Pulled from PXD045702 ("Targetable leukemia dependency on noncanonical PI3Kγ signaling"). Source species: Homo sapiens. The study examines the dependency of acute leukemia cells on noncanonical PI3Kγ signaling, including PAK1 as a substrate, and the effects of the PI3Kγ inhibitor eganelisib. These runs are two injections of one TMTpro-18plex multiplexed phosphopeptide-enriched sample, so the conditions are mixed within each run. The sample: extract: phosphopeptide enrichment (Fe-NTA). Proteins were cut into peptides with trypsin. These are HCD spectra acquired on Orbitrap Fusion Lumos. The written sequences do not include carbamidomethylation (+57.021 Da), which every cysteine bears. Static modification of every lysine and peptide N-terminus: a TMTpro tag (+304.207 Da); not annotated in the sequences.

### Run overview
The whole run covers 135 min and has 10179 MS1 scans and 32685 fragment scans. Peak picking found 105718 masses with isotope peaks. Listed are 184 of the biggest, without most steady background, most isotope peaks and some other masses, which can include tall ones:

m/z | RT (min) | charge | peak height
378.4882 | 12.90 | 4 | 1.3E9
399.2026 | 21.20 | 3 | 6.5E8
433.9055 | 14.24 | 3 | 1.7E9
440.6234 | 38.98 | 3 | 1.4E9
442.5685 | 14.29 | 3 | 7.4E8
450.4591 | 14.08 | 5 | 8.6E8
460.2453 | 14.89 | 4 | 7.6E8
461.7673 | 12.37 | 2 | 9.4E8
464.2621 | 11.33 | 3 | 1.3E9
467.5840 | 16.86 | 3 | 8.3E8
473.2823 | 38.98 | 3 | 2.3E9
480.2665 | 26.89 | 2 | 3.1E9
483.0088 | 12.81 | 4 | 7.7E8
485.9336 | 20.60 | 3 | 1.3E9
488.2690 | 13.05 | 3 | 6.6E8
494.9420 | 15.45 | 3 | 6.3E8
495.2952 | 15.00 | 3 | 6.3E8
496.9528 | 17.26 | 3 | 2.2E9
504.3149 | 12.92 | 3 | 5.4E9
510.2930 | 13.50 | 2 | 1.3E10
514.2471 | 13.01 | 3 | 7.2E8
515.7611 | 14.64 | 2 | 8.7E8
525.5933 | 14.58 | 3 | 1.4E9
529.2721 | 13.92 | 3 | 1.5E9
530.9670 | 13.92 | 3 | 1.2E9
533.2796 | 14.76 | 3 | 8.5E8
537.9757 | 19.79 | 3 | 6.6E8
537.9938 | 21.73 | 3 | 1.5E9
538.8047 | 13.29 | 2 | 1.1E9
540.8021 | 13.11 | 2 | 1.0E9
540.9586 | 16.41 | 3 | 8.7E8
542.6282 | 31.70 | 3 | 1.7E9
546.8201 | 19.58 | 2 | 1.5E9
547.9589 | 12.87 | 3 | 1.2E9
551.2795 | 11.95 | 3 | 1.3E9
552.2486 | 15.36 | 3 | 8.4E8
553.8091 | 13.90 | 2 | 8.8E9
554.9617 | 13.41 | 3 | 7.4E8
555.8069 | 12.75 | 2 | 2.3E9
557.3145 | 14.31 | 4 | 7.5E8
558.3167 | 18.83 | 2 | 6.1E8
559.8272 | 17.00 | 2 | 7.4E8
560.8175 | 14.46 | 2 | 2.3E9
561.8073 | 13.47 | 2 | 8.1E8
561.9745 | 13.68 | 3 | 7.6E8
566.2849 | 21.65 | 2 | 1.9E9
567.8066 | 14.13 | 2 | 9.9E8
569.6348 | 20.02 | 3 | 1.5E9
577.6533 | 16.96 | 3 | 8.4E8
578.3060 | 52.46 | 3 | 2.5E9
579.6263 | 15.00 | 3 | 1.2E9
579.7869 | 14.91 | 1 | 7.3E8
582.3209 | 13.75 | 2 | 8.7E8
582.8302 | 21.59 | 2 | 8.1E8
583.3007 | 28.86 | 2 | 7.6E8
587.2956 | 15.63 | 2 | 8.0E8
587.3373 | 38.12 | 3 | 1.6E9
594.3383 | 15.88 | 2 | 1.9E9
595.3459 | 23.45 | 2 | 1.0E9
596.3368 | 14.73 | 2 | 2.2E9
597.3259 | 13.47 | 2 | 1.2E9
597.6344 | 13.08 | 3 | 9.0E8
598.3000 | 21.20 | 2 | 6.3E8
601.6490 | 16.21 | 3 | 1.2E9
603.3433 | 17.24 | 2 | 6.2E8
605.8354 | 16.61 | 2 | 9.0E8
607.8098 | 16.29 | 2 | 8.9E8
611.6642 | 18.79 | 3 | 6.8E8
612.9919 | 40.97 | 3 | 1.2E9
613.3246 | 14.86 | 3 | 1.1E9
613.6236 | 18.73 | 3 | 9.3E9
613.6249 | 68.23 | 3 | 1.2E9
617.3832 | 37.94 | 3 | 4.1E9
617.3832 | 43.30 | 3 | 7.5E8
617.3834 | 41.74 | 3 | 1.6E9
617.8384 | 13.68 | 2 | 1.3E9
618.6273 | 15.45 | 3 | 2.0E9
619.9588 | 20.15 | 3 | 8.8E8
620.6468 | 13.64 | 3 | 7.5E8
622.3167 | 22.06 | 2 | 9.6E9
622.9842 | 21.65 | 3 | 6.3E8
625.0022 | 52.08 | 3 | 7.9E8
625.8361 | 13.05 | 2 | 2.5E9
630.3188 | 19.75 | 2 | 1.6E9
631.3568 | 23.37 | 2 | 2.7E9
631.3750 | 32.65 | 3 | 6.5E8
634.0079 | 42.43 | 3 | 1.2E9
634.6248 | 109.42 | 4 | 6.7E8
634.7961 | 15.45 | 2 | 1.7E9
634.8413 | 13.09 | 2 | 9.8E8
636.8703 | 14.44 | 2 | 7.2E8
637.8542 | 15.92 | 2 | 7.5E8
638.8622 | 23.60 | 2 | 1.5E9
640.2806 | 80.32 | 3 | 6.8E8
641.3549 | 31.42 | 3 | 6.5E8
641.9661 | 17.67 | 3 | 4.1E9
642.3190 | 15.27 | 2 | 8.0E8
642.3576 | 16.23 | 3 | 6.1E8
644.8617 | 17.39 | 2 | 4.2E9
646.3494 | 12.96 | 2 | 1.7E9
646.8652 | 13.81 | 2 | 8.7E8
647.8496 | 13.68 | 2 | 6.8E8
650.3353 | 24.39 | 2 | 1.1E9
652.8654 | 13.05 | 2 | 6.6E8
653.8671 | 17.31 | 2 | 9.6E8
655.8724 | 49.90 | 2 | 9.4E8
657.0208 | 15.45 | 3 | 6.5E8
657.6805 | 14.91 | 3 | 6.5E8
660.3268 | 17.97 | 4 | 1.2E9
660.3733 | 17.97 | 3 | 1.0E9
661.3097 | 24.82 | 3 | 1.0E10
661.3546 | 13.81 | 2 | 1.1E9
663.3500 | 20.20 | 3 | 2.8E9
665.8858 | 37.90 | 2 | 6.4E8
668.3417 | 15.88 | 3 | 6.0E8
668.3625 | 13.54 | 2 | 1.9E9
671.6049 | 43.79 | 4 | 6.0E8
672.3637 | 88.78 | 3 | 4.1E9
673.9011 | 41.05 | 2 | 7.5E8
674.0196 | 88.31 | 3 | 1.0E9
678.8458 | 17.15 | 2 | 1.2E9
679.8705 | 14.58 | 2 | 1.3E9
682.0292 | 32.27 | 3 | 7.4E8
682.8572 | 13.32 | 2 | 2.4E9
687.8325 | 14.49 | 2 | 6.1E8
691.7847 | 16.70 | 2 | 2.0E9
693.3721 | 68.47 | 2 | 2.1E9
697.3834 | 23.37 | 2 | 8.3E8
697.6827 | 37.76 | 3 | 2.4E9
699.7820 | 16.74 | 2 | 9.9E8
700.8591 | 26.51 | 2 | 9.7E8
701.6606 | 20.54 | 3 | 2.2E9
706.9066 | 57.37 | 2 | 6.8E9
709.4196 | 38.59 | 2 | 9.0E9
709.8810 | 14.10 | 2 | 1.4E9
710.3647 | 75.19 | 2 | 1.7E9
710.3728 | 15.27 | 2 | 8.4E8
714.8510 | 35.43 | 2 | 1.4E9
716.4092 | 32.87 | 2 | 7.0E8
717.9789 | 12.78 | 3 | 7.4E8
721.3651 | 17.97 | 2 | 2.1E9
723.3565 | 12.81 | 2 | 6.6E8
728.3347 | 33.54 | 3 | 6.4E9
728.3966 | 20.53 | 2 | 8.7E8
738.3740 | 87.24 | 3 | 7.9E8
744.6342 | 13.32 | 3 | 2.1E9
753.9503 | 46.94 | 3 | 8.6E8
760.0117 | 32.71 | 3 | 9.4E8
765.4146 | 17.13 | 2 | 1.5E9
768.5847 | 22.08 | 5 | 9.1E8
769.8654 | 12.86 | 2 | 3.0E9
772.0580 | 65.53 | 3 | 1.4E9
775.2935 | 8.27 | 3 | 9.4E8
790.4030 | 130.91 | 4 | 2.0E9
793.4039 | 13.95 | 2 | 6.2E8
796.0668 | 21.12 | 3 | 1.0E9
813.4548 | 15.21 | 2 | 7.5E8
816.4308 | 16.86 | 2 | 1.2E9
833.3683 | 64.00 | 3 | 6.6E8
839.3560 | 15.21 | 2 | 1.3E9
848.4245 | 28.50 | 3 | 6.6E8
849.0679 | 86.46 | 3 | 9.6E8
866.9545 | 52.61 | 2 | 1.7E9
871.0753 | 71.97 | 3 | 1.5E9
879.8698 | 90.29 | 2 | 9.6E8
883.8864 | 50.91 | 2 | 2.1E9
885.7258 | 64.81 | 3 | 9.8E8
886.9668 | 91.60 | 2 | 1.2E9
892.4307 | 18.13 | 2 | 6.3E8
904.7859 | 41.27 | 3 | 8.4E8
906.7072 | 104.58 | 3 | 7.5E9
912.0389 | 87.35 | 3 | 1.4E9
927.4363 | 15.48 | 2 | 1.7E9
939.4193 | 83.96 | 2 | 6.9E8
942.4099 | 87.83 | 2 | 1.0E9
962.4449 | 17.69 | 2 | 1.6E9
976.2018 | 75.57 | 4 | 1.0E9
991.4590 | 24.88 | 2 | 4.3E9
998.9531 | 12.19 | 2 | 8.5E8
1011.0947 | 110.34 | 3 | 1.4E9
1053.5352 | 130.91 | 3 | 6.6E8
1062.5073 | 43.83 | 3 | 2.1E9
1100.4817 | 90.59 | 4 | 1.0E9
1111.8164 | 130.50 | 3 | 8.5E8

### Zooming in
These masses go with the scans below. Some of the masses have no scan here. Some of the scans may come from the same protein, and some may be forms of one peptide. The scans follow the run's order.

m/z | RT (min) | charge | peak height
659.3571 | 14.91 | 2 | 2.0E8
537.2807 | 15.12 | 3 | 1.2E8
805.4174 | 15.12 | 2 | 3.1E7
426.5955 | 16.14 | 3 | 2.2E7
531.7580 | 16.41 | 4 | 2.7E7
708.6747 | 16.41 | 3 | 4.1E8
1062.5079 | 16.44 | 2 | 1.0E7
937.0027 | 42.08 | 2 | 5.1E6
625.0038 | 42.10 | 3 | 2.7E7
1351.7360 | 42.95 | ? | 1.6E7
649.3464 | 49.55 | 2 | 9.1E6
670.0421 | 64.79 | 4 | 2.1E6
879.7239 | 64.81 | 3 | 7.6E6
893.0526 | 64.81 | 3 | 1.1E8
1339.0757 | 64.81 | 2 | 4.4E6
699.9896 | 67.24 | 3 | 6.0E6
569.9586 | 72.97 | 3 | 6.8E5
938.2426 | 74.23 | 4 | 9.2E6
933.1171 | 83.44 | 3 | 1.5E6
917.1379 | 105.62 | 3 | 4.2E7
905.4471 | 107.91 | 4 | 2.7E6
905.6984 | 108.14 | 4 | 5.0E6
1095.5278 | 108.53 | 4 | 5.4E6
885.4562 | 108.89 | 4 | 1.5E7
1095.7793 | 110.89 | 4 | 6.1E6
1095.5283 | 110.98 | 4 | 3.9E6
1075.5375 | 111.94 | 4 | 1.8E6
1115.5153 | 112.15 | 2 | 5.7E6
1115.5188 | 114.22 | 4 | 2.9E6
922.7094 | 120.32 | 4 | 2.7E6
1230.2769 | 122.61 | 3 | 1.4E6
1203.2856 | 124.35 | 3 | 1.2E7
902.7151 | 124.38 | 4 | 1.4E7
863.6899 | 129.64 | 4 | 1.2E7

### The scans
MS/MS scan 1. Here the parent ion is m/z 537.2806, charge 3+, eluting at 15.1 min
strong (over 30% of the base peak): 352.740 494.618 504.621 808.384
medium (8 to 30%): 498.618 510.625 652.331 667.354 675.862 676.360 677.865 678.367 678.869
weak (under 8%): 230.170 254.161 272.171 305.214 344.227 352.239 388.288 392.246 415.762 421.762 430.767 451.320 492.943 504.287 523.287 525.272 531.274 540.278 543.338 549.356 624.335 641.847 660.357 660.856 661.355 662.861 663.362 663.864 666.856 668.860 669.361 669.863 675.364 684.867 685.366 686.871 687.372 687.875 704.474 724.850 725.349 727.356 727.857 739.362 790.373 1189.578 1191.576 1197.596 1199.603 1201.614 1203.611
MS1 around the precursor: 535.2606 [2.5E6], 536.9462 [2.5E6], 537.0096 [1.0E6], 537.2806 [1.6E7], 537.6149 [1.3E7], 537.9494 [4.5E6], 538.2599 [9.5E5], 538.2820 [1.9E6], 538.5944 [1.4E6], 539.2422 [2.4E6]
Peptide call: SMESS(ph)PRK
How sure: 99%
Other contenders: -
Interpreted peaks:
- internal PR, 254.161
- cleaved tag, 305.214
- y3-NH3++, 344.227
- y3++, 352.740
- b1, 392.246
- y5-H3PO4++, 430.767
- y1, 451.320
- precursor-H3PO4+++, 504.621
- b2, 523.287
- precursor-H2O+++, 531.274
- a3, 624.335
- b3, 652.331
- y3, 704.474
- b4, 739.362
- b5-H3PO4, 808.384

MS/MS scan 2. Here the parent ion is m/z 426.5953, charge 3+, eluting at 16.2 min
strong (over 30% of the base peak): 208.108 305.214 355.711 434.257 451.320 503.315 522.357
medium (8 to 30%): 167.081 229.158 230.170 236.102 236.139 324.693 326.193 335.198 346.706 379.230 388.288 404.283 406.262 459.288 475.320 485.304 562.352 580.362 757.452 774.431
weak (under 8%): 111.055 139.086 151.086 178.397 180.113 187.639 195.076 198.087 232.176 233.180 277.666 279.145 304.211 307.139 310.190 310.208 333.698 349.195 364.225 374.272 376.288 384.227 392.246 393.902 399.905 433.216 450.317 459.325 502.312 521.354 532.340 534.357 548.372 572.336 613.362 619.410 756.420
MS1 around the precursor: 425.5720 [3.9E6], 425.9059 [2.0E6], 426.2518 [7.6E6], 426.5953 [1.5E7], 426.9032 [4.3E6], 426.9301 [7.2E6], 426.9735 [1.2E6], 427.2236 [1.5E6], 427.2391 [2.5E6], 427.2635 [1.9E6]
Peptide call: unassigned

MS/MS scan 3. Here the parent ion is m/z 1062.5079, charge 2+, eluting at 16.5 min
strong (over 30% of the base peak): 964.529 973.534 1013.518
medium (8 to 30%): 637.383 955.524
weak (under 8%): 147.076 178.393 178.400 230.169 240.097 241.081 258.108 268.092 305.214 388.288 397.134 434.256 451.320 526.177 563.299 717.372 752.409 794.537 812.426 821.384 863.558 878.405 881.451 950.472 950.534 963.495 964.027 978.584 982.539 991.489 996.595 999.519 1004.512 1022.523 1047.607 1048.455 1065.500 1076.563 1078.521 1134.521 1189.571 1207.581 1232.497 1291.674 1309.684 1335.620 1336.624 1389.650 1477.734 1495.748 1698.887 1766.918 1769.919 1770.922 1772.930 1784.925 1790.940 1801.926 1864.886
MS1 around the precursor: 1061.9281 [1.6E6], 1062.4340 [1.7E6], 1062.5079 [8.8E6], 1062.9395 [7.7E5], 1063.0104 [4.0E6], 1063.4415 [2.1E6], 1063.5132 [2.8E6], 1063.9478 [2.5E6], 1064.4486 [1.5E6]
Peptide call: GKS(ph)DS(ph)EDGEK
How sure: 99%
Other contenders: -
Interpreted peaks:
- cleaved tag, 305.214
- y1, 451.320
- y3, 637.383
- y4, 752.409
- b2, 794.537
- b3-H3PO4, 863.558
- y5, 881.451
- y6-H3PO4, 950.472
- b4-H3PO4, 978.584
- precursor-H3PO4++, 1013.518
- y6, 1048.455
- y7-H3PO4, 1065.500
- b4, 1076.563
- y8-H3PO4, 1232.497
- b7-H3PO4, 1389.650

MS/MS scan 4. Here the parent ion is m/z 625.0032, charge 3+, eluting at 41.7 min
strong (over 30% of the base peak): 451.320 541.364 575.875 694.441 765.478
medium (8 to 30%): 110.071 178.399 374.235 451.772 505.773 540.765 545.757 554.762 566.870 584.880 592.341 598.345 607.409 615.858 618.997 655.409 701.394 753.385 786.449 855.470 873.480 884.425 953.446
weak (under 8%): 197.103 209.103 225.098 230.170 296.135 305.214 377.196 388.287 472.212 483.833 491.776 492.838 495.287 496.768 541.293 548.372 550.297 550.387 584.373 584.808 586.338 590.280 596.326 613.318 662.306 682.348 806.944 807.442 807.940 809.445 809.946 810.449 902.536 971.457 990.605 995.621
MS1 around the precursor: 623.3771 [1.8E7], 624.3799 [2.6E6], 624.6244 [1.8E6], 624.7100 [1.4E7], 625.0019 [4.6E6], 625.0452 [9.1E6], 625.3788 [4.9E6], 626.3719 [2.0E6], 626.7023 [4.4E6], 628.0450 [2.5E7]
Peptide call: S(ph)PLAMSHASGVK
How sure: 99%
Other contenders: -
Interpreted peaks:
- immonium H, 110.071
- internal SH-CO, 197.103
- internal HA, 209.103
- internal SH, 225.098
- internal SHA, 296.135
- cleaved tag, 305.214
- y5-H2O++, 374.235
- y1, 451.320
- y6++, 451.772
- b1, 472.212
- y7++, 495.287
- b7-H3PO4++, 505.773
- b8-H3PO4++, 541.293
- b7-H2O++, 545.757
- y2, 550.387
- b7++, 554.762
- b3-H3PO4, 584.373
- b9-H3PO4++, 584.808
- b8++, 590.280
- precursor-H3PO4+++, 592.341
- y9++, 596.326
- y3, 607.409
- b10-H3PO4++, 613.318
- precursor-H2O+++, 618.997
- b4-H3PO4, 655.409
- b10++, 662.306
- b3, 682.348
- y4, 694.441
- y11++, 701.394
- b4, 753.385
- y5, 765.478
- b5-H3PO4, 786.449
- b6-H3PO4, 873.480
- b5, 884.425
- y6, 902.536
- b6-H2O, 953.446
- b6, 971.457

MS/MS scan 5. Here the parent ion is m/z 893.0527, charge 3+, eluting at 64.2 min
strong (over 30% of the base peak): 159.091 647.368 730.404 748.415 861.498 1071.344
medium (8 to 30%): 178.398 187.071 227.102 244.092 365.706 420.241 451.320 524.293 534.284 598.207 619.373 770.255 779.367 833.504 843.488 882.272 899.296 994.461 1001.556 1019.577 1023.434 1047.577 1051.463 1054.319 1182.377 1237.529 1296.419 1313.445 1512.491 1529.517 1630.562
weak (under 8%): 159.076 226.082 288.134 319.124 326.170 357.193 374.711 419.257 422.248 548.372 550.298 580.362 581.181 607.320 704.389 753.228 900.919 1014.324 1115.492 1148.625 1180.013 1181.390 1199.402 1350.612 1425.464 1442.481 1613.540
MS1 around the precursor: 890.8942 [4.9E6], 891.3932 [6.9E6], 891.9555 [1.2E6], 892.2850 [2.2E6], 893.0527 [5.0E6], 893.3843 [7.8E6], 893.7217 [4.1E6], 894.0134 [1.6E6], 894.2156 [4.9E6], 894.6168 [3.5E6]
Peptide call: DNLTLWTSENQGDEGDAGEGEN with a sodium ion in place of a proton (+21.982 Da); the site is not settled
How sure: 90%
Other contenders: -
Interpreted peaks:
- internal EG-CO, 159.076
- immonium W, 159.091
- internal EG, 187.071
- y2-H2O, 244.092
- internal WT, 288.134
- y3, 319.124
- b1, 420.241
- b2, 534.284
- a3, 619.373
- b3, 647.368
- b4-H2O, 730.404
- b4, 748.415
- y8-NH3, 753.228
- y8, 770.255
- a5, 833.504
- b5-H2O, 843.488
- b5, 861.498
- y9-NH3, 882.272
- y9, 899.296
- y10, 1014.324
- a6, 1019.577
- b6, 1047.577
- y11-NH3, 1054.319
- y11, 1071.344
- b7, 1148.625
- y12-H2O, 1181.390
- y12-NH3, 1182.377
- y12, 1199.402
- y13-NH3, 1296.419
- y13, 1313.445
- y14-NH3, 1425.464
- y14, 1442.481
- y15-NH3, 1512.491
- y15, 1529.517
- y16-NH3, 1613.540
- y16, 1630.562

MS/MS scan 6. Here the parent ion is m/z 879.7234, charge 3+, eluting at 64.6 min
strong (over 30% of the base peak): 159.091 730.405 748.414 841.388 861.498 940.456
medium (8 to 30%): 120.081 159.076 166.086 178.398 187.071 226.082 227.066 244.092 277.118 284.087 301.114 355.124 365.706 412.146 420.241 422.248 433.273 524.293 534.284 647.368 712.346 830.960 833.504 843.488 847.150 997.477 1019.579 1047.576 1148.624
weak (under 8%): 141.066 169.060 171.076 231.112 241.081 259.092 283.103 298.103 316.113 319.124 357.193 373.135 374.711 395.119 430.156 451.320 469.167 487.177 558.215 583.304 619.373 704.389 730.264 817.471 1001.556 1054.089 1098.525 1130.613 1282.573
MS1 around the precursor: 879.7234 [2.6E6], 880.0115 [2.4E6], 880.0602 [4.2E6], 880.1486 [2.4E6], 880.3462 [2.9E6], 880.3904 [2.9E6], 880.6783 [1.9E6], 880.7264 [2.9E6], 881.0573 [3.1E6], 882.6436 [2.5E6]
Compared with scan 5, the neutral mass is about 39.99 Da lighter. Recurring here: that scan's b1, b2, b3, b4, b5, b6 and b7. Shifted by that mass: scan 5's y8 to 730.264.
Peptide call: DNLTLWTSENQGDEGDAGEGE(-h2o)N
How sure: 90%
Other contenders: -
Interpreted peaks:
- internal GE(-h2o)-CO, 141.066
- internal EG-CO, 159.076
- immonium W, 159.091
- internal GE(-h2o), 169.060
- internal EG, 187.071
- y2-H2O, 226.082
- y2-NH3, 227.066
- y2, 244.092
- y3-H2O, 283.103
- y3-NH3, 284.087
- internal EGE(-h2o), 298.103
- y3, 301.114
- internal GEGE(-h2o), 355.124
- internal EGDA, 373.135
- y4-H2O, 412.146
- b1, 420.241
- y4, 430.156
- y5-H2O, 469.167
- y5, 487.177
- b2, 534.284
- y6, 558.215
- a3, 619.373
- b3, 647.368
- y8, 730.264
- b4-H2O, 730.405
- b4, 748.414
- a5, 833.504
- b5-H2O, 843.488
- b5, 861.498
- a6, 1019.579
- b6, 1047.576
- b7-H2O, 1130.613
- b7, 1148.624

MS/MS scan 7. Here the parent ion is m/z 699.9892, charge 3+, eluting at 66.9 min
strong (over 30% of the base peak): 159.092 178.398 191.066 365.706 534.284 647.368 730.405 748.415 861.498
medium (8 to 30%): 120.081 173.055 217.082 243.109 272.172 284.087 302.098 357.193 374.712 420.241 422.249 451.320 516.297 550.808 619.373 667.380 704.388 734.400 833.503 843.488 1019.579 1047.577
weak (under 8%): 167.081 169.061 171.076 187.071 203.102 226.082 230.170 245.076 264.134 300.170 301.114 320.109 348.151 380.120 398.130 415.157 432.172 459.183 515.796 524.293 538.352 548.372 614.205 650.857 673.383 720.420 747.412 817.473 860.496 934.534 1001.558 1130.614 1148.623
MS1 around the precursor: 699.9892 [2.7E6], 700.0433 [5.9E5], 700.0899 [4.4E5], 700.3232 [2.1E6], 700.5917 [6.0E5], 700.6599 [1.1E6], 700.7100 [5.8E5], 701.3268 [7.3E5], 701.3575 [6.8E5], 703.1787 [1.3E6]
Relative to scan 6, this peptide measures about 539.20 Da lighter. Recurring here: scan 6's b1, b2, b3, b4, b5, b6 and b7. Shifted by that mass: scan 6's y8 to 191.066 (y2 here).
Peptide call: DNLTLWTSENQGDEGD
How sure: 99%
Other contenders: -
Interpreted peaks:
- immonium W, 159.092
- internal EG-H2O, 169.061
- y2-H2O, 173.055
- internal EG, 187.071
- y2, 191.066
- internal SE, 217.082
- internal NQ, 243.109
- internal DE, 245.076
- internal LW, 300.170
- internal QGD, 301.114
- y3-H2O, 302.098
- y3, 320.109
- internal NQGD, 415.157
- b1, 420.241
- internal TSEN, 432.172
- internal SENQ, 459.183
- b2, 534.284
- a3, 619.373
- b3, 647.368
- a4, 720.420
- b4-H2O, 730.405
- b4, 748.415
- a5, 833.503
- b5-H2O, 843.488
- b5, 861.498
- a6, 1019.579
- b6, 1047.577
- b7-H2O, 1130.614
- b7, 1148.623

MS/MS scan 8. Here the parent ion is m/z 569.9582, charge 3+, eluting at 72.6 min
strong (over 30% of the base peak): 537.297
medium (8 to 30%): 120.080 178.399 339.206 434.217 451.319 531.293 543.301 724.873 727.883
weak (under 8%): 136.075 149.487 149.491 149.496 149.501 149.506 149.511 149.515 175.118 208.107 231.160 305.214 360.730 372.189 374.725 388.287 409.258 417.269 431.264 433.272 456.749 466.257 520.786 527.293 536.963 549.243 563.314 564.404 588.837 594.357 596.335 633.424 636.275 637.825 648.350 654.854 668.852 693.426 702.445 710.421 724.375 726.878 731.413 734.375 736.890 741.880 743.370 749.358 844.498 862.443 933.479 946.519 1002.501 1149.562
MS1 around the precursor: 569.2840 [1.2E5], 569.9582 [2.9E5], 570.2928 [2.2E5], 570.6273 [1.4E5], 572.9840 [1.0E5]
Peptide call: RFS(ph)ALLSDCVR
How sure: 99%
Other contenders: -
Interpreted peaks:
- immonium F, 120.080
- y1, 175.118
- b1++, 231.160
- cleaved tag, 305.214
- b3-H3PO4++, 339.206
- b4-H3PO4++, 374.725
- b5-H3PO4++, 431.264
- y3, 434.217
- precursor-H3PO4+++, 537.297
- y4, 549.243
- b8-H3PO4++, 588.837
- y5, 636.275
- b8++, 637.825
- b9-H3PO4++, 668.852
- y6, 749.358
- y7, 862.443
- y8, 933.479
- y9-H3PO4, 1002.501
- y10-H3PO4, 1149.562

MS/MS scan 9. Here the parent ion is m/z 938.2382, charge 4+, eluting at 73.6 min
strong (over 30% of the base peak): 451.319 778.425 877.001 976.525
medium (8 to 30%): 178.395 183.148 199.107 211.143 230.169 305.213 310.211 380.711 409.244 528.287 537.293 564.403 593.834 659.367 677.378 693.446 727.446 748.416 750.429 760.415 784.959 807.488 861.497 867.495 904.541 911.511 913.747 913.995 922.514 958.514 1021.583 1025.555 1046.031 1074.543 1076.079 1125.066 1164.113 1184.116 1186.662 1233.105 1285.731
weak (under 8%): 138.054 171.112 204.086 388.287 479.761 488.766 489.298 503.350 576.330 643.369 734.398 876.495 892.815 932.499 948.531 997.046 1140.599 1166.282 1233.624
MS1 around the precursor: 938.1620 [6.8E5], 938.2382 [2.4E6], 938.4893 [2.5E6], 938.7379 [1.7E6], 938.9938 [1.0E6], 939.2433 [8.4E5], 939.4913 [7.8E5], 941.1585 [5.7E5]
Peptide call: PSSTTPTPLVSETGGNS(ph)PSDKVDNELK
How sure: 99%
Other contenders: -
Interpreted peaks:
- internal TP-CO, 171.112
- internal PL-CO, 183.148
- internal TP, 199.107
- internal PL, 211.143
- cleaved tag, 305.213
- internal PLV, 310.211
- internal PTPL, 409.244
- y1, 451.319
- b2, 489.298
- y2, 564.403
- b3, 576.330
- b4-H2O, 659.367
- b4, 677.378
- y3, 693.446
- y7++, 727.446
- a5, 750.429
- b5-H2O, 760.415
- b5, 778.425
- y8++, 784.959
- y4, 807.488
- y10++, 877.001
- y11-H3PO4++, 911.511
- precursor-H3PO4++++, 913.747
- precursor-H3PO4++++ 13C, 913.995
- y5, 922.514
- a7, 948.531
- b7-H2O, 958.514
- b7, 976.525
- y13-H3PO4++, 997.046
- y6, 1021.583
- y14-H3PO4++, 1025.555
- y13++, 1046.031
- y14++, 1074.543
- y15-H3PO4++, 1076.079
- y15++, 1125.066
- y16-H3PO4++, 1140.599
- y17-H3PO4++, 1184.116
- b9, 1186.662
- y17++, 1233.105
- b10, 1285.731

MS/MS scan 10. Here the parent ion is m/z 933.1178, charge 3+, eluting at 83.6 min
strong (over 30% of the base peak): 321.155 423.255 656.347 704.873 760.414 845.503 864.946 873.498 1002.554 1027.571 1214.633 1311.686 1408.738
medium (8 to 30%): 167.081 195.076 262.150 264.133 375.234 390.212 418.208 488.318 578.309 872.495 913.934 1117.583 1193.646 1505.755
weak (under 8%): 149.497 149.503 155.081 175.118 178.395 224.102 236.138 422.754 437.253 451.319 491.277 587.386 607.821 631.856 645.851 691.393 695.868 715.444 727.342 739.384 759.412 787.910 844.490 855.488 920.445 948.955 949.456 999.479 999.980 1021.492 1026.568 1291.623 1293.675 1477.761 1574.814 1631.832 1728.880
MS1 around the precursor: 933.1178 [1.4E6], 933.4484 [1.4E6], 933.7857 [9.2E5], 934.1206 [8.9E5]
Peptide call: GESLS(ph)LPGPS(ph)PPPDGTEQVIISR
How sure: 99%
Other contenders: -
Interpreted peaks:
- internal PG, 155.081
- y1, 175.118
- y2, 262.150
- y3, 375.234
- y4, 488.318
- b2, 491.277
- b3, 578.309
- y5, 587.386
- y11++, 607.821
- y12++, 656.347
- b4, 691.393
- y13-H2O++, 695.868
- y13++, 704.873
- y6, 715.444
- y14-H3PO4++, 739.384
- b5-H3PO4, 760.414
- y15-H3PO4++, 787.910
- y7, 844.490
- y17-H3PO4++, 864.946
- b6-H3PO4, 873.498
- y17++, 913.934
- y9, 1002.554
- b8-H3PO4, 1027.571
- y10, 1117.583
- y11, 1214.633
- b10-H3PO4, 1291.623
- y12-H2O, 1293.675
- y12, 1311.686
- y13, 1408.738
- y14-H3PO4, 1477.761
- y15-H3PO4, 1574.814
- y16-H3PO4, 1631.832
- y17-H3PO4, 1728.880

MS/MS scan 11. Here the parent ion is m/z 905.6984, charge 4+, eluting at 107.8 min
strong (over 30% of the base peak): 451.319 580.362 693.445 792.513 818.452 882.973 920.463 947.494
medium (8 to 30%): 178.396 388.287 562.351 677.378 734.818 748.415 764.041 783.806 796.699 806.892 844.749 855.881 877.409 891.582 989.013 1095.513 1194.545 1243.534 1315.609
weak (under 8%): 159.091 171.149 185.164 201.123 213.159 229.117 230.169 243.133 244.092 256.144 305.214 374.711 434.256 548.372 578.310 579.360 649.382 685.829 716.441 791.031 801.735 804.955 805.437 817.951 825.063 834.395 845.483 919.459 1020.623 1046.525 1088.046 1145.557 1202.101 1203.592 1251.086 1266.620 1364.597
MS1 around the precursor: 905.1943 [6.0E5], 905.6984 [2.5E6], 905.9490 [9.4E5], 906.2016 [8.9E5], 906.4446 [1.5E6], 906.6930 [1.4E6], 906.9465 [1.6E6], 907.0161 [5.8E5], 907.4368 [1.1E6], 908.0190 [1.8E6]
Peptide call: ESGVAGDPWKEET(ph)DT(ph)DLEVVLEK via the M+1 peak
How sure: 99%
Other contenders: -
Interpreted peaks:
- immonium W, 159.091
- internal VL-CO, 185.164
- internal DL-CO, 201.123
- internal VL, 213.159
- internal DL, 229.117
- internal LE, 243.133
- internal AGD, 244.092
- cleaved tag, 305.214
- b1, 434.256
- y1, 451.319
- y2-H2O, 562.351
- b3, 578.310
- y2, 580.362
- a4, 649.382
- b4, 677.378
- y3, 693.445
- internal PWK, 716.441
- b5, 748.415
- y4, 792.513
- b6, 805.437
- b10++, 818.452
- internal PWKE, 845.483
- b11++, 882.973
- y5, 891.582
- b7, 920.463
- b12++, 947.494
- b13-H3PO4++, 989.013
- y6, 1020.623
- b14-H3PO4++, 1046.525
- b14++, 1095.513
- b16-H3PO4++, 1194.545
- b9, 1203.592
- b16++, 1243.534
- b17-H3PO4++, 1251.086
- b18-H3PO4++, 1315.609
- b18++, 1364.597

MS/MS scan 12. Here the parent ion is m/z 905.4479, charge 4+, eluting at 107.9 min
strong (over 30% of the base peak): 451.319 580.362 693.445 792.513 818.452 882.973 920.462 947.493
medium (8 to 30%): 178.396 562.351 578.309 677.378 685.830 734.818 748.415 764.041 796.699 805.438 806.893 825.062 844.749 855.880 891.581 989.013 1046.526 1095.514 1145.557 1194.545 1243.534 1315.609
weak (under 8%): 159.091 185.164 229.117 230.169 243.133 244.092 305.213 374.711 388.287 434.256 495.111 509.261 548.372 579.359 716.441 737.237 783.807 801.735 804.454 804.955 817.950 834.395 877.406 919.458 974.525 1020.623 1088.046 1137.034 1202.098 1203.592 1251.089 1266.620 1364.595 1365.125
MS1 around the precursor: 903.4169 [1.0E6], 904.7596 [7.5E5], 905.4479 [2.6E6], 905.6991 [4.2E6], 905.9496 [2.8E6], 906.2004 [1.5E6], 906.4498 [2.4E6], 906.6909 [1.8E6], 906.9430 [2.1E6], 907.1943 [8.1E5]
Peptide call: ESGVAGDPWKEET(ph)DT(ph)DLEVVLEK
How sure: 99%
Other contenders: -
Interpreted peaks:
- immonium W, 159.091
- internal DL, 229.117
- internal LE, 243.133
- internal AGD, 244.092
- cleaved tag, 305.213
- b1, 434.256
- y1, 451.319
- y2-H2O, 562.351
- b3, 578.309
- y2, 580.362
- b4, 677.378
- y3, 693.445
- internal PWK, 716.441
- b5, 748.415
- y4, 792.513
- b6, 805.438
- b10++, 818.452
- b11++, 882.973
- y5, 891.581
- b7, 920.462
- b12++, 947.493
- internal PWKEE, 974.525
- b13-H3PO4++, 989.013
- y6, 1020.623
- b14-H3PO4++, 1046.526
- b14++, 1095.514
- b15-H3PO4++, 1137.034
- b16-H3PO4++, 1194.545
- b9, 1203.592
- b16++, 1243.534
- b17-H3PO4++, 1251.089
- b18-H3PO4++, 1315.609
- b18++, 1364.595

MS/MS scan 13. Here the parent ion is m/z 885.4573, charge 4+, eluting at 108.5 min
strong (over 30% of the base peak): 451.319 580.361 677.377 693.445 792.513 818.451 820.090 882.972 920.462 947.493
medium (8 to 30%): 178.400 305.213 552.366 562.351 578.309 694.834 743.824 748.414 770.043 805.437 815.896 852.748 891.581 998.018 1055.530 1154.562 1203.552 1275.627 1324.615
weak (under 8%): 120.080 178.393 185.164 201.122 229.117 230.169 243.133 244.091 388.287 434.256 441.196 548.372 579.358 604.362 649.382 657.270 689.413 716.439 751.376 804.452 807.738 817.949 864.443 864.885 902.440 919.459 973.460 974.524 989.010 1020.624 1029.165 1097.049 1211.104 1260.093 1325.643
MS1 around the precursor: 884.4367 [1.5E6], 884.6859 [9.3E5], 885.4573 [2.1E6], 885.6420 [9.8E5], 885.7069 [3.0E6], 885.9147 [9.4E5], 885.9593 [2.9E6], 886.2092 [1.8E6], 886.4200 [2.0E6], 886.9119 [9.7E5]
Relative to scan 12, the neutral mass is about 79.96 Da lighter. Shared peaks include scan 12's b11++, b12++, y1, y2, y3, y4, y5 and y6. Shifted by that mass, divided by the ion's charge: that scan's b14++ to 1055.530, b16++ to 1203.552, b18++ to 1324.615.
Peptide call: ESGVAGDPWKEETDT(ph)DLEVVLEK
How sure: 80%
Other contenders: ESGVAGDPWKEET(ph)DTDLEVVLEK, 20%
Interpreted peaks (best match):
- internal DL-CO, 201.122
- internal DL, 229.117
- internal LE, 243.133
- internal AGD, 244.091
- cleaved tag, 305.213
- b1, 434.256
- y1, 451.319
- y2-H2O, 562.351
- b3, 578.309
- y2, 580.361
- a4, 649.382
- b4, 677.377
- y3, 693.445
- internal PWK, 716.439
- b5, 748.414
- y4, 792.513
- b6, 805.437
- b10++, 818.451
- b11++, 882.972
- y5, 891.581
- b7, 920.462
- b12++, 947.493
- internal PWKEE, 974.524
- b13-H2O++, 989.010
- b13++, 998.018
- y6, 1020.624
- b14++, 1055.530
- b15-H3PO4++, 1097.049
- b16-H3PO4++, 1154.562
- b16++, 1203.552
- b17-H3PO4++, 1211.104
- b17++, 1260.093
- b18-H3PO4++, 1275.627
- b18++, 1324.615

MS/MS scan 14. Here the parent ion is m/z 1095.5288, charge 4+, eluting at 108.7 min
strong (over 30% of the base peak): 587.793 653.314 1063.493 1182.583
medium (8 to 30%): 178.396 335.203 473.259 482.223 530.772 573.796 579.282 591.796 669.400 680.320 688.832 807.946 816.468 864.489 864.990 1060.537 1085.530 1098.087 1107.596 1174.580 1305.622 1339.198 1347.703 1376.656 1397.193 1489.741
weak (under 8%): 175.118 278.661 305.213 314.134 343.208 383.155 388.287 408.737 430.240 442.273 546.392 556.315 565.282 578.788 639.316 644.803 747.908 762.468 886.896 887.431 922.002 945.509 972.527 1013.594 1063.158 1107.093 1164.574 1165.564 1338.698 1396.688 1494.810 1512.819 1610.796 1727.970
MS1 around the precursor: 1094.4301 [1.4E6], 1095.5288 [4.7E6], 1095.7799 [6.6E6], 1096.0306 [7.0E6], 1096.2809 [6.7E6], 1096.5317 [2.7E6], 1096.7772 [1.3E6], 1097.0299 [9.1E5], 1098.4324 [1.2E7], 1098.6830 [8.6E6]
Peptide call: HNLFEDNMALPS(ph)ESVS(ph)SLTDLKPPTGSNQASPAR
How sure: 25%
Other contenders: HNLFEDNMALPS(ph)ESVSS(ph)LTDLKPPTGSNQASPAR, 20%; HNLFEDNMALPSES(ph)VS(ph)SLTDLKPPTGSNQASPAR, 20%; HNLFEDNMALPSES(ph)VSS(ph)LTDLKPPTGSNQASPAR, 20%
Interpreted peaks (best match):
- y1, 175.118
- b2++, 278.661
- cleaved tag, 305.213
- b3++, 335.203
- y3, 343.208
- b4++, 408.737
- y4, 430.240
- b1, 442.273
- b5++, 473.259
- b6++, 530.772
- internal LK, 546.392
- b2, 556.315
- b7-H2O++, 578.788
- b7-NH3++, 579.282
- b7++, 587.793
- y12++, 591.796
- b8-NH3++, 644.803
- b8++, 653.314
- b3, 669.400
- b9-NH3++, 680.320
- b9++, 688.832
- internal TDLK, 762.468
- y13++, 807.946
- b4, 816.468
- y14++, 864.489
- y14++ 13C, 864.990
- y9, 887.431
- y15++, 922.002
- b5, 945.509
- y16++, 972.527
- b6, 1060.537
- y11, 1085.530
- y19-H3PO4++, 1107.093
- y19-H3PO4++ 13C, 1107.596
- y12-H2O, 1164.574
- y12-NH3, 1165.564
- b7, 1174.580
- y12, 1182.583
- b8, 1305.622
- b9, 1376.656
- y24-H3PO4++, 1396.688
- y24-H3PO4++ 13C, 1397.193
- b10, 1489.741
- y14, 1727.970

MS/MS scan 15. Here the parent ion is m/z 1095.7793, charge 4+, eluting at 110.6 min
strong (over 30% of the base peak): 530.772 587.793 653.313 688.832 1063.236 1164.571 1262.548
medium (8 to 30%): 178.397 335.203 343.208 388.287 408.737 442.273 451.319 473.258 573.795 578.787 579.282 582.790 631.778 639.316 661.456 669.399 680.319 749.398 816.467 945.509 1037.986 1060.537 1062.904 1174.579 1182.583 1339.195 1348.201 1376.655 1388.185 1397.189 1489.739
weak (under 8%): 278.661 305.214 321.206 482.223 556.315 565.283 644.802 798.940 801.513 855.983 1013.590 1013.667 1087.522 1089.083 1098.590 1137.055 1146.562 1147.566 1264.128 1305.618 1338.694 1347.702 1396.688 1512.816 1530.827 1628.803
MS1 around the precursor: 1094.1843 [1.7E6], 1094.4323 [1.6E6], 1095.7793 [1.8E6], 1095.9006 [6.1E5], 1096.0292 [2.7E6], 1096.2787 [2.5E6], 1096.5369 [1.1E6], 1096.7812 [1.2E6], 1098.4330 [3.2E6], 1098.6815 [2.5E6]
Peptide call: HNLFEDNMALPS(ph)ESVSSLTDLKPPTGSNQAS(ph)PAR via the M+1 peak
How sure: 20%
Other contenders: HNLFEDNMALPSES(ph)VSSLTDLKPPTGSNQAS(ph)PAR via the M+1 peak, 15%; HNLFEDNMALPSESVS(ph)SLTDLKPPTGSNQAS(ph)PAR via the M+1 peak, 15%; HNLFEDNMALPSESVSS(ph)LTDLKPPTGSNQAS(ph)PAR via the M+1 peak, 15%
Interpreted peaks (best match):
- b2++, 278.661
- cleaved tag, 305.214
- b3++, 335.203
- y3, 343.208
- b4++, 408.737
- b1, 442.273
- b5++, 473.258
- b6++, 530.772
- b2, 556.315
- b7-H2O++, 578.787
- b7-NH3++, 579.282
- y12-H3PO4++, 582.790
- b7++, 587.793
- y12++, 631.778
- b8-NH3++, 644.802
- b8++, 653.313
- b3, 669.399
- b9-NH3++, 680.319
- b9++, 688.832
- y13-H3PO4++, 798.940
- b4, 816.467
- b5, 945.509
- b6, 1060.537
- y19-NH3++, 1147.566
- y12-H3PO4, 1164.571
- b7, 1174.579
- y12, 1262.548
- b8, 1305.618
- b9, 1376.655
- y24-H3PO4++, 1396.688
- y24-H3PO4++ 13C, 1397.189
- b10, 1489.739

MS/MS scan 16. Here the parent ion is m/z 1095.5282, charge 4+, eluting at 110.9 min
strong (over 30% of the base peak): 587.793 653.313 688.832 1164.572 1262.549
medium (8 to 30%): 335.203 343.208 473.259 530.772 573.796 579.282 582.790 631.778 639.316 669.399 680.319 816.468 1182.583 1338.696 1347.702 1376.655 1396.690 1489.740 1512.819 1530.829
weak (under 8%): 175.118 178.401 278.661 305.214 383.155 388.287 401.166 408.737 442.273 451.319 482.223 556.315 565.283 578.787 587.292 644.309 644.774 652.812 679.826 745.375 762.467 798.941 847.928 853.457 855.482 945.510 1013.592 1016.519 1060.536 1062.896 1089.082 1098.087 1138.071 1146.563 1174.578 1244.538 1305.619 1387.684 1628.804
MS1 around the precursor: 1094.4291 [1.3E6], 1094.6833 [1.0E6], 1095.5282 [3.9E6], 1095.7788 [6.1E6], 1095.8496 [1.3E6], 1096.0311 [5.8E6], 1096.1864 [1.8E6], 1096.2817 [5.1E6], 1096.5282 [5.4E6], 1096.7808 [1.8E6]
Peptide call: HNLFEDNMALPSES(ph)VSSLTDLKPPTGSNQAS(ph)PAR
How sure: 20%
Other contenders: HNLFEDNMALPSESVS(ph)SLTDLKPPTGSNQAS(ph)PAR, 15%; HNLFEDNMALPSESVSS(ph)LTDLKPPTGSNQAS(ph)PAR, 15%; HNLFEDNMALPS(ph)ESVSSLTDLKPPTGSNQAS(ph)PAR, 15%
Interpreted peaks (best match):
- y1, 175.118
- b2++, 278.661
- cleaved tag, 305.214
- b3++, 335.203
- y3, 343.208
- b4++, 408.737
- b1, 442.273
- b5++, 473.259
- b6++, 530.772
- b2, 556.315
- b7-H2O++, 578.787
- b7-NH3++, 579.282
- y12-H3PO4++, 582.790
- b7++, 587.793
- y12++, 631.778
- b8-H2O++, 644.309
- b8++, 653.313
- b3, 669.399
- b9-H2O++, 679.826
- b9-NH3++, 680.319
- b9++, 688.832
- b10++, 745.375
- internal TDLK, 762.467
- y13-H3PO4++, 798.941
- b4, 816.468
- y13++, 847.928
- y14-H3PO4++, 855.482
- b5, 945.510
- b6, 1060.536
- y12-H3PO4, 1164.572
- b7, 1174.578
- y12-H2O, 1244.538
- y12, 1262.549
- b8, 1305.619
- b9, 1376.655
- y24-H3PO4++, 1396.690
- b10, 1489.740

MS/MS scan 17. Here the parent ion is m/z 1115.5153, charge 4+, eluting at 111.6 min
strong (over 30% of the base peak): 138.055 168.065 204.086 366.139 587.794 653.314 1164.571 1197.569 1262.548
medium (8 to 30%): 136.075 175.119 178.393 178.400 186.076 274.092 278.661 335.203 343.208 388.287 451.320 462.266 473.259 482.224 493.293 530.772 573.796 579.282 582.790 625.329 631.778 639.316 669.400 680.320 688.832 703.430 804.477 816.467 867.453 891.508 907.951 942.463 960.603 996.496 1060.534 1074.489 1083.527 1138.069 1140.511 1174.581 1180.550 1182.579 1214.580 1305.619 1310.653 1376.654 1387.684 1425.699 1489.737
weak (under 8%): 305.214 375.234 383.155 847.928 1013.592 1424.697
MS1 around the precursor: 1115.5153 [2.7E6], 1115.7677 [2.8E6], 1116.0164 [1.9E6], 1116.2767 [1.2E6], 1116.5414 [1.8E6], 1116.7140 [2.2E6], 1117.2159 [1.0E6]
Peptide call: HNLFEDNMALPS(ph)ES(ph)VSSLTDLKPPTGSNQAS(ph)PAR
How sure: 10%
Other contenders: HNLFEDNMALPS(ph)ESVS(ph)SLTDLKPPTGSNQAS(ph)PAR, 10%; HNLFEDNMALPS(ph)ESVSS(ph)LTDLKPPTGSNQAS(ph)PAR, 10%; HNLFEDNMALPSES(ph)VS(ph)SLTDLKPPTGSNQAS(ph)PAR, 10%
Interpreted peaks (best match):
- y1, 175.119
- b2++, 278.661
- cleaved tag, 305.214
- b3++, 335.203
- y3, 343.208
- b5++, 473.259
- b6++, 530.772
- b7-NH3++, 579.282
- y12-H3PO4++, 582.790
- b7++, 587.794
- y12++, 631.778
- b8++, 653.314
- b3, 669.400
- b9-NH3++, 680.320
- b9++, 688.832
- b4, 816.467
- y13++, 847.928
- b6, 1060.534
- y12-H3PO4, 1164.571
- b7, 1174.581
- y12, 1262.548
- b8, 1305.619
- b9, 1376.654
- b10, 1489.737

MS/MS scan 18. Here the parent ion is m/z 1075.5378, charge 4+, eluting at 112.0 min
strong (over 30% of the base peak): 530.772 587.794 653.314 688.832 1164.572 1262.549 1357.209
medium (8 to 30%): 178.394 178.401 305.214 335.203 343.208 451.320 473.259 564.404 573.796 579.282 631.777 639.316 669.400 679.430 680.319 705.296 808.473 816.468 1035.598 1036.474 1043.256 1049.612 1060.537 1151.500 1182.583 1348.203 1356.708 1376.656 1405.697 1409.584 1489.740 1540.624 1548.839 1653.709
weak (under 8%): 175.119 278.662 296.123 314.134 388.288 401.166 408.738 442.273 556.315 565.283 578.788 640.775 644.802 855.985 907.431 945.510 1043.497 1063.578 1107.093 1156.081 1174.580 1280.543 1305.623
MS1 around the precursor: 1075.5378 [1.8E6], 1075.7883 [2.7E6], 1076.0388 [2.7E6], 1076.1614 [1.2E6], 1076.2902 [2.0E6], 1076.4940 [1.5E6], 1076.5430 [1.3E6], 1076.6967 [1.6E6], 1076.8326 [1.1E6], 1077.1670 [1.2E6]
Peptide call: HNLFEDNMALPSESVSSLTDLKPPTGSNQAS(ph)PAR
How sure: 75%
Other contenders: HNLFEDNMALPSESVSSLTDLKPPTGS(ph)NQASPAR, 10%
Interpreted peaks (best match):
- y1, 175.119
- b2++, 278.662
- internal PSE-H2O, 296.123
- cleaved tag, 305.214
- internal PSE, 314.134
- b3++, 335.203
- y3, 343.208
- internal PSES, 401.166
- b4++, 408.738
- b1, 442.273
- b5++, 473.259
- b6++, 530.772
- b2, 556.315
- b7-H2O++, 578.788
- b7-NH3++, 579.282
- b7++, 587.794
- y12++, 631.777
- b8-NH3++, 644.802
- b8++, 653.314
- b3, 669.400
- b9-NH3++, 680.319
- b9++, 688.832
- b4, 816.468
- b5, 945.510
- b6, 1060.537
- y18-H3PO4++, 1063.578
- y19-H3PO4++, 1107.093
- y19++, 1156.081
- y12-H3PO4, 1164.572
- b7, 1174.580
- y12, 1262.549
- b8, 1305.623
- y24-H3PO4++, 1356.708
- y24-H3PO4++ 13C, 1357.209
- b9, 1376.656
- y24++, 1405.697
- b10, 1489.740

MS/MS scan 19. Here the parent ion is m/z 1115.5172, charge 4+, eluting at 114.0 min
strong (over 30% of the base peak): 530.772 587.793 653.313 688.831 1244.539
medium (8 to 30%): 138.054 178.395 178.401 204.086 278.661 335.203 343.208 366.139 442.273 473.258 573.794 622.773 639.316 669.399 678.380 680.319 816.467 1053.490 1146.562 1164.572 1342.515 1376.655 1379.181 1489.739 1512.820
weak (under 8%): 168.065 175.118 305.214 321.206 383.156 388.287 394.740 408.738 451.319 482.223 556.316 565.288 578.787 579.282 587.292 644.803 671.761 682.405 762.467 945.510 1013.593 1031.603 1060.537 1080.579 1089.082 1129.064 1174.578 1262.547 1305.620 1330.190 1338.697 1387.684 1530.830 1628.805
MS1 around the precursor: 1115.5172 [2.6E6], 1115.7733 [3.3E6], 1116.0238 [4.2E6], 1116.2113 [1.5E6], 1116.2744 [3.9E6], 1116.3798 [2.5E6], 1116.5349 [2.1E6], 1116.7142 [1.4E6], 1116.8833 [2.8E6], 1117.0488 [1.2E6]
Peptide call: HNLFEDNMALPS(ph)ESVSSLTDLKPPTGS(ph)NQAS(ph)PAR
How sure: 15%
Other contenders: HNLFEDNMALPSES(ph)VSSLTDLKPPTGS(ph)NQAS(ph)PAR, 15%; HNLFEDNMALPSESVS(ph)SLTDLKPPTGS(ph)NQAS(ph)PAR, 15%; HNLFEDNMALPSESVSS(ph)LTDLKPPTGS(ph)NQAS(ph)PAR, 10%
Interpreted peaks (best match):
- y1, 175.118
- b2++, 278.661
- cleaved tag, 305.214
- b3++, 335.203
- y3, 343.208
- b4++, 408.738
- b1, 442.273
- b5++, 473.258
- b6++, 530.772
- b2, 556.316
- b7-H2O++, 578.787
- b7-NH3++, 579.282
- b7++, 587.793
- y12-H3PO4++, 622.773
- b8-NH3++, 644.803
- b8++, 653.313
- b3, 669.399
- y12++, 671.761
- b9-NH3++, 680.319
- b9++, 688.831
- internal TDLK, 762.467
- b4, 816.467
- b5, 945.510
- b6, 1060.537
- b7, 1174.578
- y12-H3PO4, 1244.539
- b8, 1305.620
- y12, 1342.515
- b9, 1376.655
- b10, 1489.739

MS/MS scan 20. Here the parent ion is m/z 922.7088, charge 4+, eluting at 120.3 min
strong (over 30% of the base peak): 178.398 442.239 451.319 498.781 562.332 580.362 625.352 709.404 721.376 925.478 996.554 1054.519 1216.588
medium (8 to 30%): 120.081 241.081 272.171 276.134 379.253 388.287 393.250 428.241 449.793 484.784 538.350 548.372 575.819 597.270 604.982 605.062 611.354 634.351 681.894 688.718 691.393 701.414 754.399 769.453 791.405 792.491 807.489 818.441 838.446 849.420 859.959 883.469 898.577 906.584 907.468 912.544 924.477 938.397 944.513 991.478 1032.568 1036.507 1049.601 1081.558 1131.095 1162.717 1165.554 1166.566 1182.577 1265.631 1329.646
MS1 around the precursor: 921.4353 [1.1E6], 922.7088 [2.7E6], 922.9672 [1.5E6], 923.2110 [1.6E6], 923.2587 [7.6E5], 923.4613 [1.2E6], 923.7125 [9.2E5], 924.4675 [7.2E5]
Peptide call: RAS(ph)AILPGVLGSET(ph)LSNEVFQESEEEK
How sure: 80%
Other contenders: RAS(ph)AILPGVLGSETLS(ph)NEVFQESEEEK, 15%
Interpreted peaks (best match):
- immonium F, 120.081
- internal FQ, 276.134
- b5-H3PO4++, 393.250
- b5++, 442.239
- b6-H3PO4++, 449.793
- y1, 451.319
- b6++, 498.781
- b8++, 575.819
- y2, 580.362
- b9++, 625.352
- b10++, 681.894
- y3-H2O, 691.393
- y3, 709.404
- b13-H3PO4++, 769.453
- b13++, 818.441
- y4, 838.446
- b14-H3PO4++, 859.959
- b5, 883.469
- b6-H3PO4, 898.577
- y5-H2O, 907.468
- y5, 925.478
- b6, 996.554
- y6-H2O, 1036.507
- y6, 1054.519
- b18-H3PO4++, 1081.558
- b19-H3PO4++, 1131.095
- y7-NH3, 1165.554
- y7, 1182.577
- y8, 1329.646

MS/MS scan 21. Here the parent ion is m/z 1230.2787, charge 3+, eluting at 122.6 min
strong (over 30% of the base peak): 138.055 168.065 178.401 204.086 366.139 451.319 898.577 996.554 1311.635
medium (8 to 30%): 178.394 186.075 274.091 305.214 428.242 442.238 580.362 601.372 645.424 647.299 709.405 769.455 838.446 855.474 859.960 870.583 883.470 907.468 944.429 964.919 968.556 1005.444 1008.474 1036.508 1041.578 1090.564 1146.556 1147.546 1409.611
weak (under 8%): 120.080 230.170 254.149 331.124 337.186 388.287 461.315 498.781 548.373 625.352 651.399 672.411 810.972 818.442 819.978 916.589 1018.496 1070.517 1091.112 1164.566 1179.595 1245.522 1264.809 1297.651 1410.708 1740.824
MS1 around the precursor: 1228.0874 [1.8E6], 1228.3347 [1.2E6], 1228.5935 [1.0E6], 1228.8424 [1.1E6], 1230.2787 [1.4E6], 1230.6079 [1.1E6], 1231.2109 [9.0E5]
Peptide call: RAS(ph)AILPGVLGSETLSNEVFQES(ph)EEEK via the M+1 peak
How sure: 99%
Other contenders: -
Interpreted peaks:
- immonium F, 120.080
- internal PGV, 254.149
- cleaved tag, 305.214
- internal SNE, 331.124
- b5++, 442.238
- y1, 451.319
- b1, 461.315
- b6++, 498.781
- y2, 580.362
- b3-H3PO4, 601.372
- b9++, 625.352
- b4-H3PO4, 672.411
- y3, 709.405
- b13-H3PO4++, 769.455
- b13++, 818.442
- b14-H3PO4++, 819.978
- y4, 838.446
- a5, 855.474
- b14-H2O++, 859.960
- b5, 883.470
- b6-H3PO4, 898.577
- y5-H3PO4, 907.468
- a6, 968.556
- b6, 996.554
- y5, 1005.444
- y6-H3PO4, 1036.508
- b18-H3PO4++, 1041.578
- b18++, 1090.564
- b19-H3PO4++, 1091.112
- y7-H3PO4, 1164.566
- y7-NH3, 1245.522
- b10-H3PO4, 1264.809
- y21-H3PO4++, 1297.651
- y8-H3PO4, 1311.635
- y8, 1409.611
- y9-H3PO4, 1410.708
- y12-H3PO4, 1740.824

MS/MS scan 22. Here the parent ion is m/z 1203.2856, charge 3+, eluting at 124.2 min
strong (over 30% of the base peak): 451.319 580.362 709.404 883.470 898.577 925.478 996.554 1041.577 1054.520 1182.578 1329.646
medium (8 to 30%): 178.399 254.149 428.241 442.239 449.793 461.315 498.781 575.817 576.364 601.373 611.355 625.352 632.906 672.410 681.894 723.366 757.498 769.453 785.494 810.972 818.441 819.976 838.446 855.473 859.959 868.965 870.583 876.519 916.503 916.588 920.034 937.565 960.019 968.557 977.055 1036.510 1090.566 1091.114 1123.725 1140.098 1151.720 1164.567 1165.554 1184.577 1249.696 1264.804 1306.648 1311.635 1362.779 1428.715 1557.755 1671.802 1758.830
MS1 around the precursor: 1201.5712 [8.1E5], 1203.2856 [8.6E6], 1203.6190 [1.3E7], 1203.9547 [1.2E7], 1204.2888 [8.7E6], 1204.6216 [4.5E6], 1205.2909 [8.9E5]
Peptide call: RAS(ph)AILPGVLGSETLSNEVFQESEEEK
How sure: 99%
Other contenders: -
Interpreted peaks:
- internal PGV, 254.149
- b5++, 442.239
- b6-H3PO4++, 449.793
- y1, 451.319
- b1, 461.315
- b6++, 498.781
- b8++, 575.817
- b9-H3PO4++, 576.364
- y2, 580.362
- b3-H3PO4, 601.373
- b9++, 625.352
- b10-H3PO4++, 632.906
- b4-H3PO4, 672.410
- b10++, 681.894
- y3, 709.404
- b13-H3PO4++, 769.453
- b5-H3PO4, 785.494
- b13++, 818.441
- b14-H3PO4++, 819.976
- y4, 838.446
- a5, 855.473
- b14-H2O++, 859.959
- b14++, 868.965
- b15-H3PO4++, 876.519
- b5, 883.470
- b6-H3PO4, 898.577
- b15-H2O++, 916.503
- b16-H3PO4++, 920.034
- y5, 925.478
- b16-H2O++, 960.019
- a6, 968.557
- b17-H3PO4++, 977.055
- b6, 996.554
- y6-H2O, 1036.510
- b18-H3PO4++, 1041.577
- y6, 1054.520
- b18++, 1090.566
- b19-H3PO4++, 1091.114
- b19++, 1140.098
- b9-H3PO4, 1151.720
- y7-H2O, 1164.567
- y7-NH3, 1165.554
- y7, 1182.578
- b9, 1249.696
- b10-H3PO4, 1264.804
- y21++, 1306.648
- y8-H2O, 1311.635
- y8, 1329.646
- b10, 1362.779
- y9, 1428.715
- y10, 1557.755
- y11, 1671.802
- y12, 1758.830

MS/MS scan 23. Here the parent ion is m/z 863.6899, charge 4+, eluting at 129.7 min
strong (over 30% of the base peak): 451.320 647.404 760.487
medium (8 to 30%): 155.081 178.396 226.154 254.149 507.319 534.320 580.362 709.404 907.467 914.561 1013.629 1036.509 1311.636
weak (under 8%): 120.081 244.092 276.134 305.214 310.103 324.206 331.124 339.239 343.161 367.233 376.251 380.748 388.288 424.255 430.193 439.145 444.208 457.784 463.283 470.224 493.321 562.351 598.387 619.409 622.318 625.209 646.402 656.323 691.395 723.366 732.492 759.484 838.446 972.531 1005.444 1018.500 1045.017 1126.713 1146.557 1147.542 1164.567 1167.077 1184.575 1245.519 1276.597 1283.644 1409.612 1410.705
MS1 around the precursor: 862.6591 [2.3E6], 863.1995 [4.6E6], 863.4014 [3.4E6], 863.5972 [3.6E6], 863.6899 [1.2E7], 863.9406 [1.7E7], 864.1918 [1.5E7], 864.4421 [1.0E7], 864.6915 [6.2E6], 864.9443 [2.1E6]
Relative to scan 22, this peptide measures about 156.10 Da lighter. Recurring here: scan 22's y1, y2, y3 and y4.
Peptide call: ASAILPGVLGSETLSNEVFQES(ph)EEEK
How sure: 99%
Other contenders: -
Interpreted peaks:
- immonium F, 120.081
- internal PG, 155.081
- internal NE, 244.092
- internal PGV, 254.149
- internal FQ, 276.134
- cleaved tag, 305.214
- internal SNE, 331.124
- internal NEV, 343.161
- internal LPGV, 367.233
- b1, 376.251
- internal PGVLG, 424.255
- internal SNEV, 430.193
- internal LSNE, 444.208
- y1, 451.320
- b2, 463.283
- b3, 534.320
- y2-H2O, 562.351
- y2, 580.362
- a4, 619.409
- b4, 647.404
- y8-H3PO4++, 656.323
- y3-H2O, 691.395
- y3, 709.404
- a5, 732.492
- b5, 760.487
- y4, 838.446
- y5-H3PO4, 907.467
- b7, 914.561
- y5, 1005.444
- b8, 1013.629
- y6-H3PO4, 1036.509
- b9, 1126.713
- y7-H3PO4, 1164.567
- y7-NH3, 1245.519
- y8-H3PO4, 1311.636
- y8, 1409.612
- y9-H3PO4, 1410.705

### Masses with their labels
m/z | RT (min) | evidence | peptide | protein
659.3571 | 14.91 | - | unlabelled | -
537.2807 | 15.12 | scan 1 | SMESS(ph)PRK | KNOP1
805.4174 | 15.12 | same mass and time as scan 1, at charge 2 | SMESS(ph)PRK | KNOP1
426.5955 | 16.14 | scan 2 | unlabelled | -
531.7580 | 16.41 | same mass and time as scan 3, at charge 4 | GKS(ph)DS(ph)EDGEK | AP3B1
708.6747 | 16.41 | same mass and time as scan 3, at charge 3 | GKS(ph)DS(ph)EDGEK | AP3B1
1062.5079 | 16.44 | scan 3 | GKS(ph)DS(ph)EDGEK | AP3B1
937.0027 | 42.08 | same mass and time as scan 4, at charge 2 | S(ph)PLAMSHASGVK | KNOP1
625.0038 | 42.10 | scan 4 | S(ph)PLAMSHASGVK | KNOP1
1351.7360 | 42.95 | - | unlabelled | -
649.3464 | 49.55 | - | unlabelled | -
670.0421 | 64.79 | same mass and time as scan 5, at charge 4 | DNLTLWTSENQGDEGDAGEGEN plus a sodium ion in place of a proton (+21.982 Da), site not determined | YWHAB
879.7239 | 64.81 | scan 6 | DNLTLWTSENQGDEGDAGEGE(-h2o)N | YWHAB
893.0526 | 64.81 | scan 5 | DNLTLWTSENQGDEGDAGEGEN plus a sodium ion in place of a proton (+21.982 Da), site not determined | YWHAB
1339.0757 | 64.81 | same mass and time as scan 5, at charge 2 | DNLTLWTSENQGDEGDAGEGEN with a sodium ion in place of a proton (+21.982 Da); the site is not settled | YWHAB
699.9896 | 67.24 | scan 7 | DNLTLWTSENQGDEGD | YWHAB
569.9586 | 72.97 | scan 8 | RFS(ph)ALLSDCVR | NIBAN1
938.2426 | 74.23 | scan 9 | PSSTTPTPLVSETGGNS(ph)PSDKVDNELK | QSER1
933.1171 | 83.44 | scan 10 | GESLS(ph)LPGPS(ph)PPPDGTEQVIISR | NIBAN1
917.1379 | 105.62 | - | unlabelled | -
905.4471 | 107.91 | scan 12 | ESGVAGDPWKEET(ph)DT(ph)DLEVVLEK | KNOP1
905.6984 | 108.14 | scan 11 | ESGVAGDPWKEET(ph)DT(ph)DLEVVLEK via the M+1 peak | KNOP1
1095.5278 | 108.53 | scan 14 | HNLFEDNMALPS(ph)ESVS(ph)SLTDLKPPTGSNQASPAR (site uncertain) | NIBAN1
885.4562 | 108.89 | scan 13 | ESGVAGDPWKEETDT(ph)DLEVVLEK (site uncertain) | KNOP1
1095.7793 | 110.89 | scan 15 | HNLFEDNMALPS(ph)ESVSSLTDLKPPTGSNQAS(ph)PAR via the M+1 peak (only a guess) | NIBAN1, if the peptide is right
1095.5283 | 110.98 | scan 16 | HNLFEDNMALPSES(ph)VSSLTDLKPPTGSNQAS(ph)PAR (only a guess) | NIBAN1, if the peptide is right
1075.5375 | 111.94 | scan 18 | HNLFEDNMALPSESVSSLTDLKPPTGSNQAS(ph)PAR (site uncertain) | NIBAN1
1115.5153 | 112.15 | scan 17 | HNLFEDNMALPS(ph)ES(ph)VSSLTDLKPPTGSNQAS(ph)PAR (only a guess) | NIBAN1, if the peptide is right
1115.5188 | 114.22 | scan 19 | HNLFEDNMALPS(ph)ESVSSLTDLKPPTGS(ph)NQAS(ph)PAR (only a guess) | NIBAN1, if the peptide is right
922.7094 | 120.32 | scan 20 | RAS(ph)AILPGVLGSET(ph)LSNEVFQESEEEK (site uncertain) | NIBAN1
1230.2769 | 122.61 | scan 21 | RAS(ph)AILPGVLGSETLSNEVFQES(ph)EEEK via the M+1 peak | NIBAN1
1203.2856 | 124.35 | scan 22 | RAS(ph)AILPGVLGSETLSNEVFQESEEEK | NIBAN1
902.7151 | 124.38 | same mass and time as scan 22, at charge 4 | RAS(ph)AILPGVLGSETLSNEVFQESEEEK | NIBAN1
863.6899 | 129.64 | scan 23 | ASAILPGVLGSETLSNEVFQES(ph)EEEK | NIBAN1

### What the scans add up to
- Scans 1, 4, 11, 12 and 13: 3 peptides of Lysine-rich nucleolar protein 1 (KNOP1, Q1ED39). These scans cover residues 119-130, 234-241 and 296-318 of its 458 residues.
- Scans 5, 6 and 7: 2 peptides of 14-3-3 protein beta/alpha (YWHAB, P31946). These scans cover residues 225-246 of its 246 residues.
- Scans 8, 10, 14, 18, 20, 21, 22 and 23: 5 peptides of Protein Niban 1 (NIBAN1, Q9BZQ8). These scans cover residues 186-196, 566-626 and 637-659 of its 928 residues. Scans 15, 16, 17 and 19 may belong here too.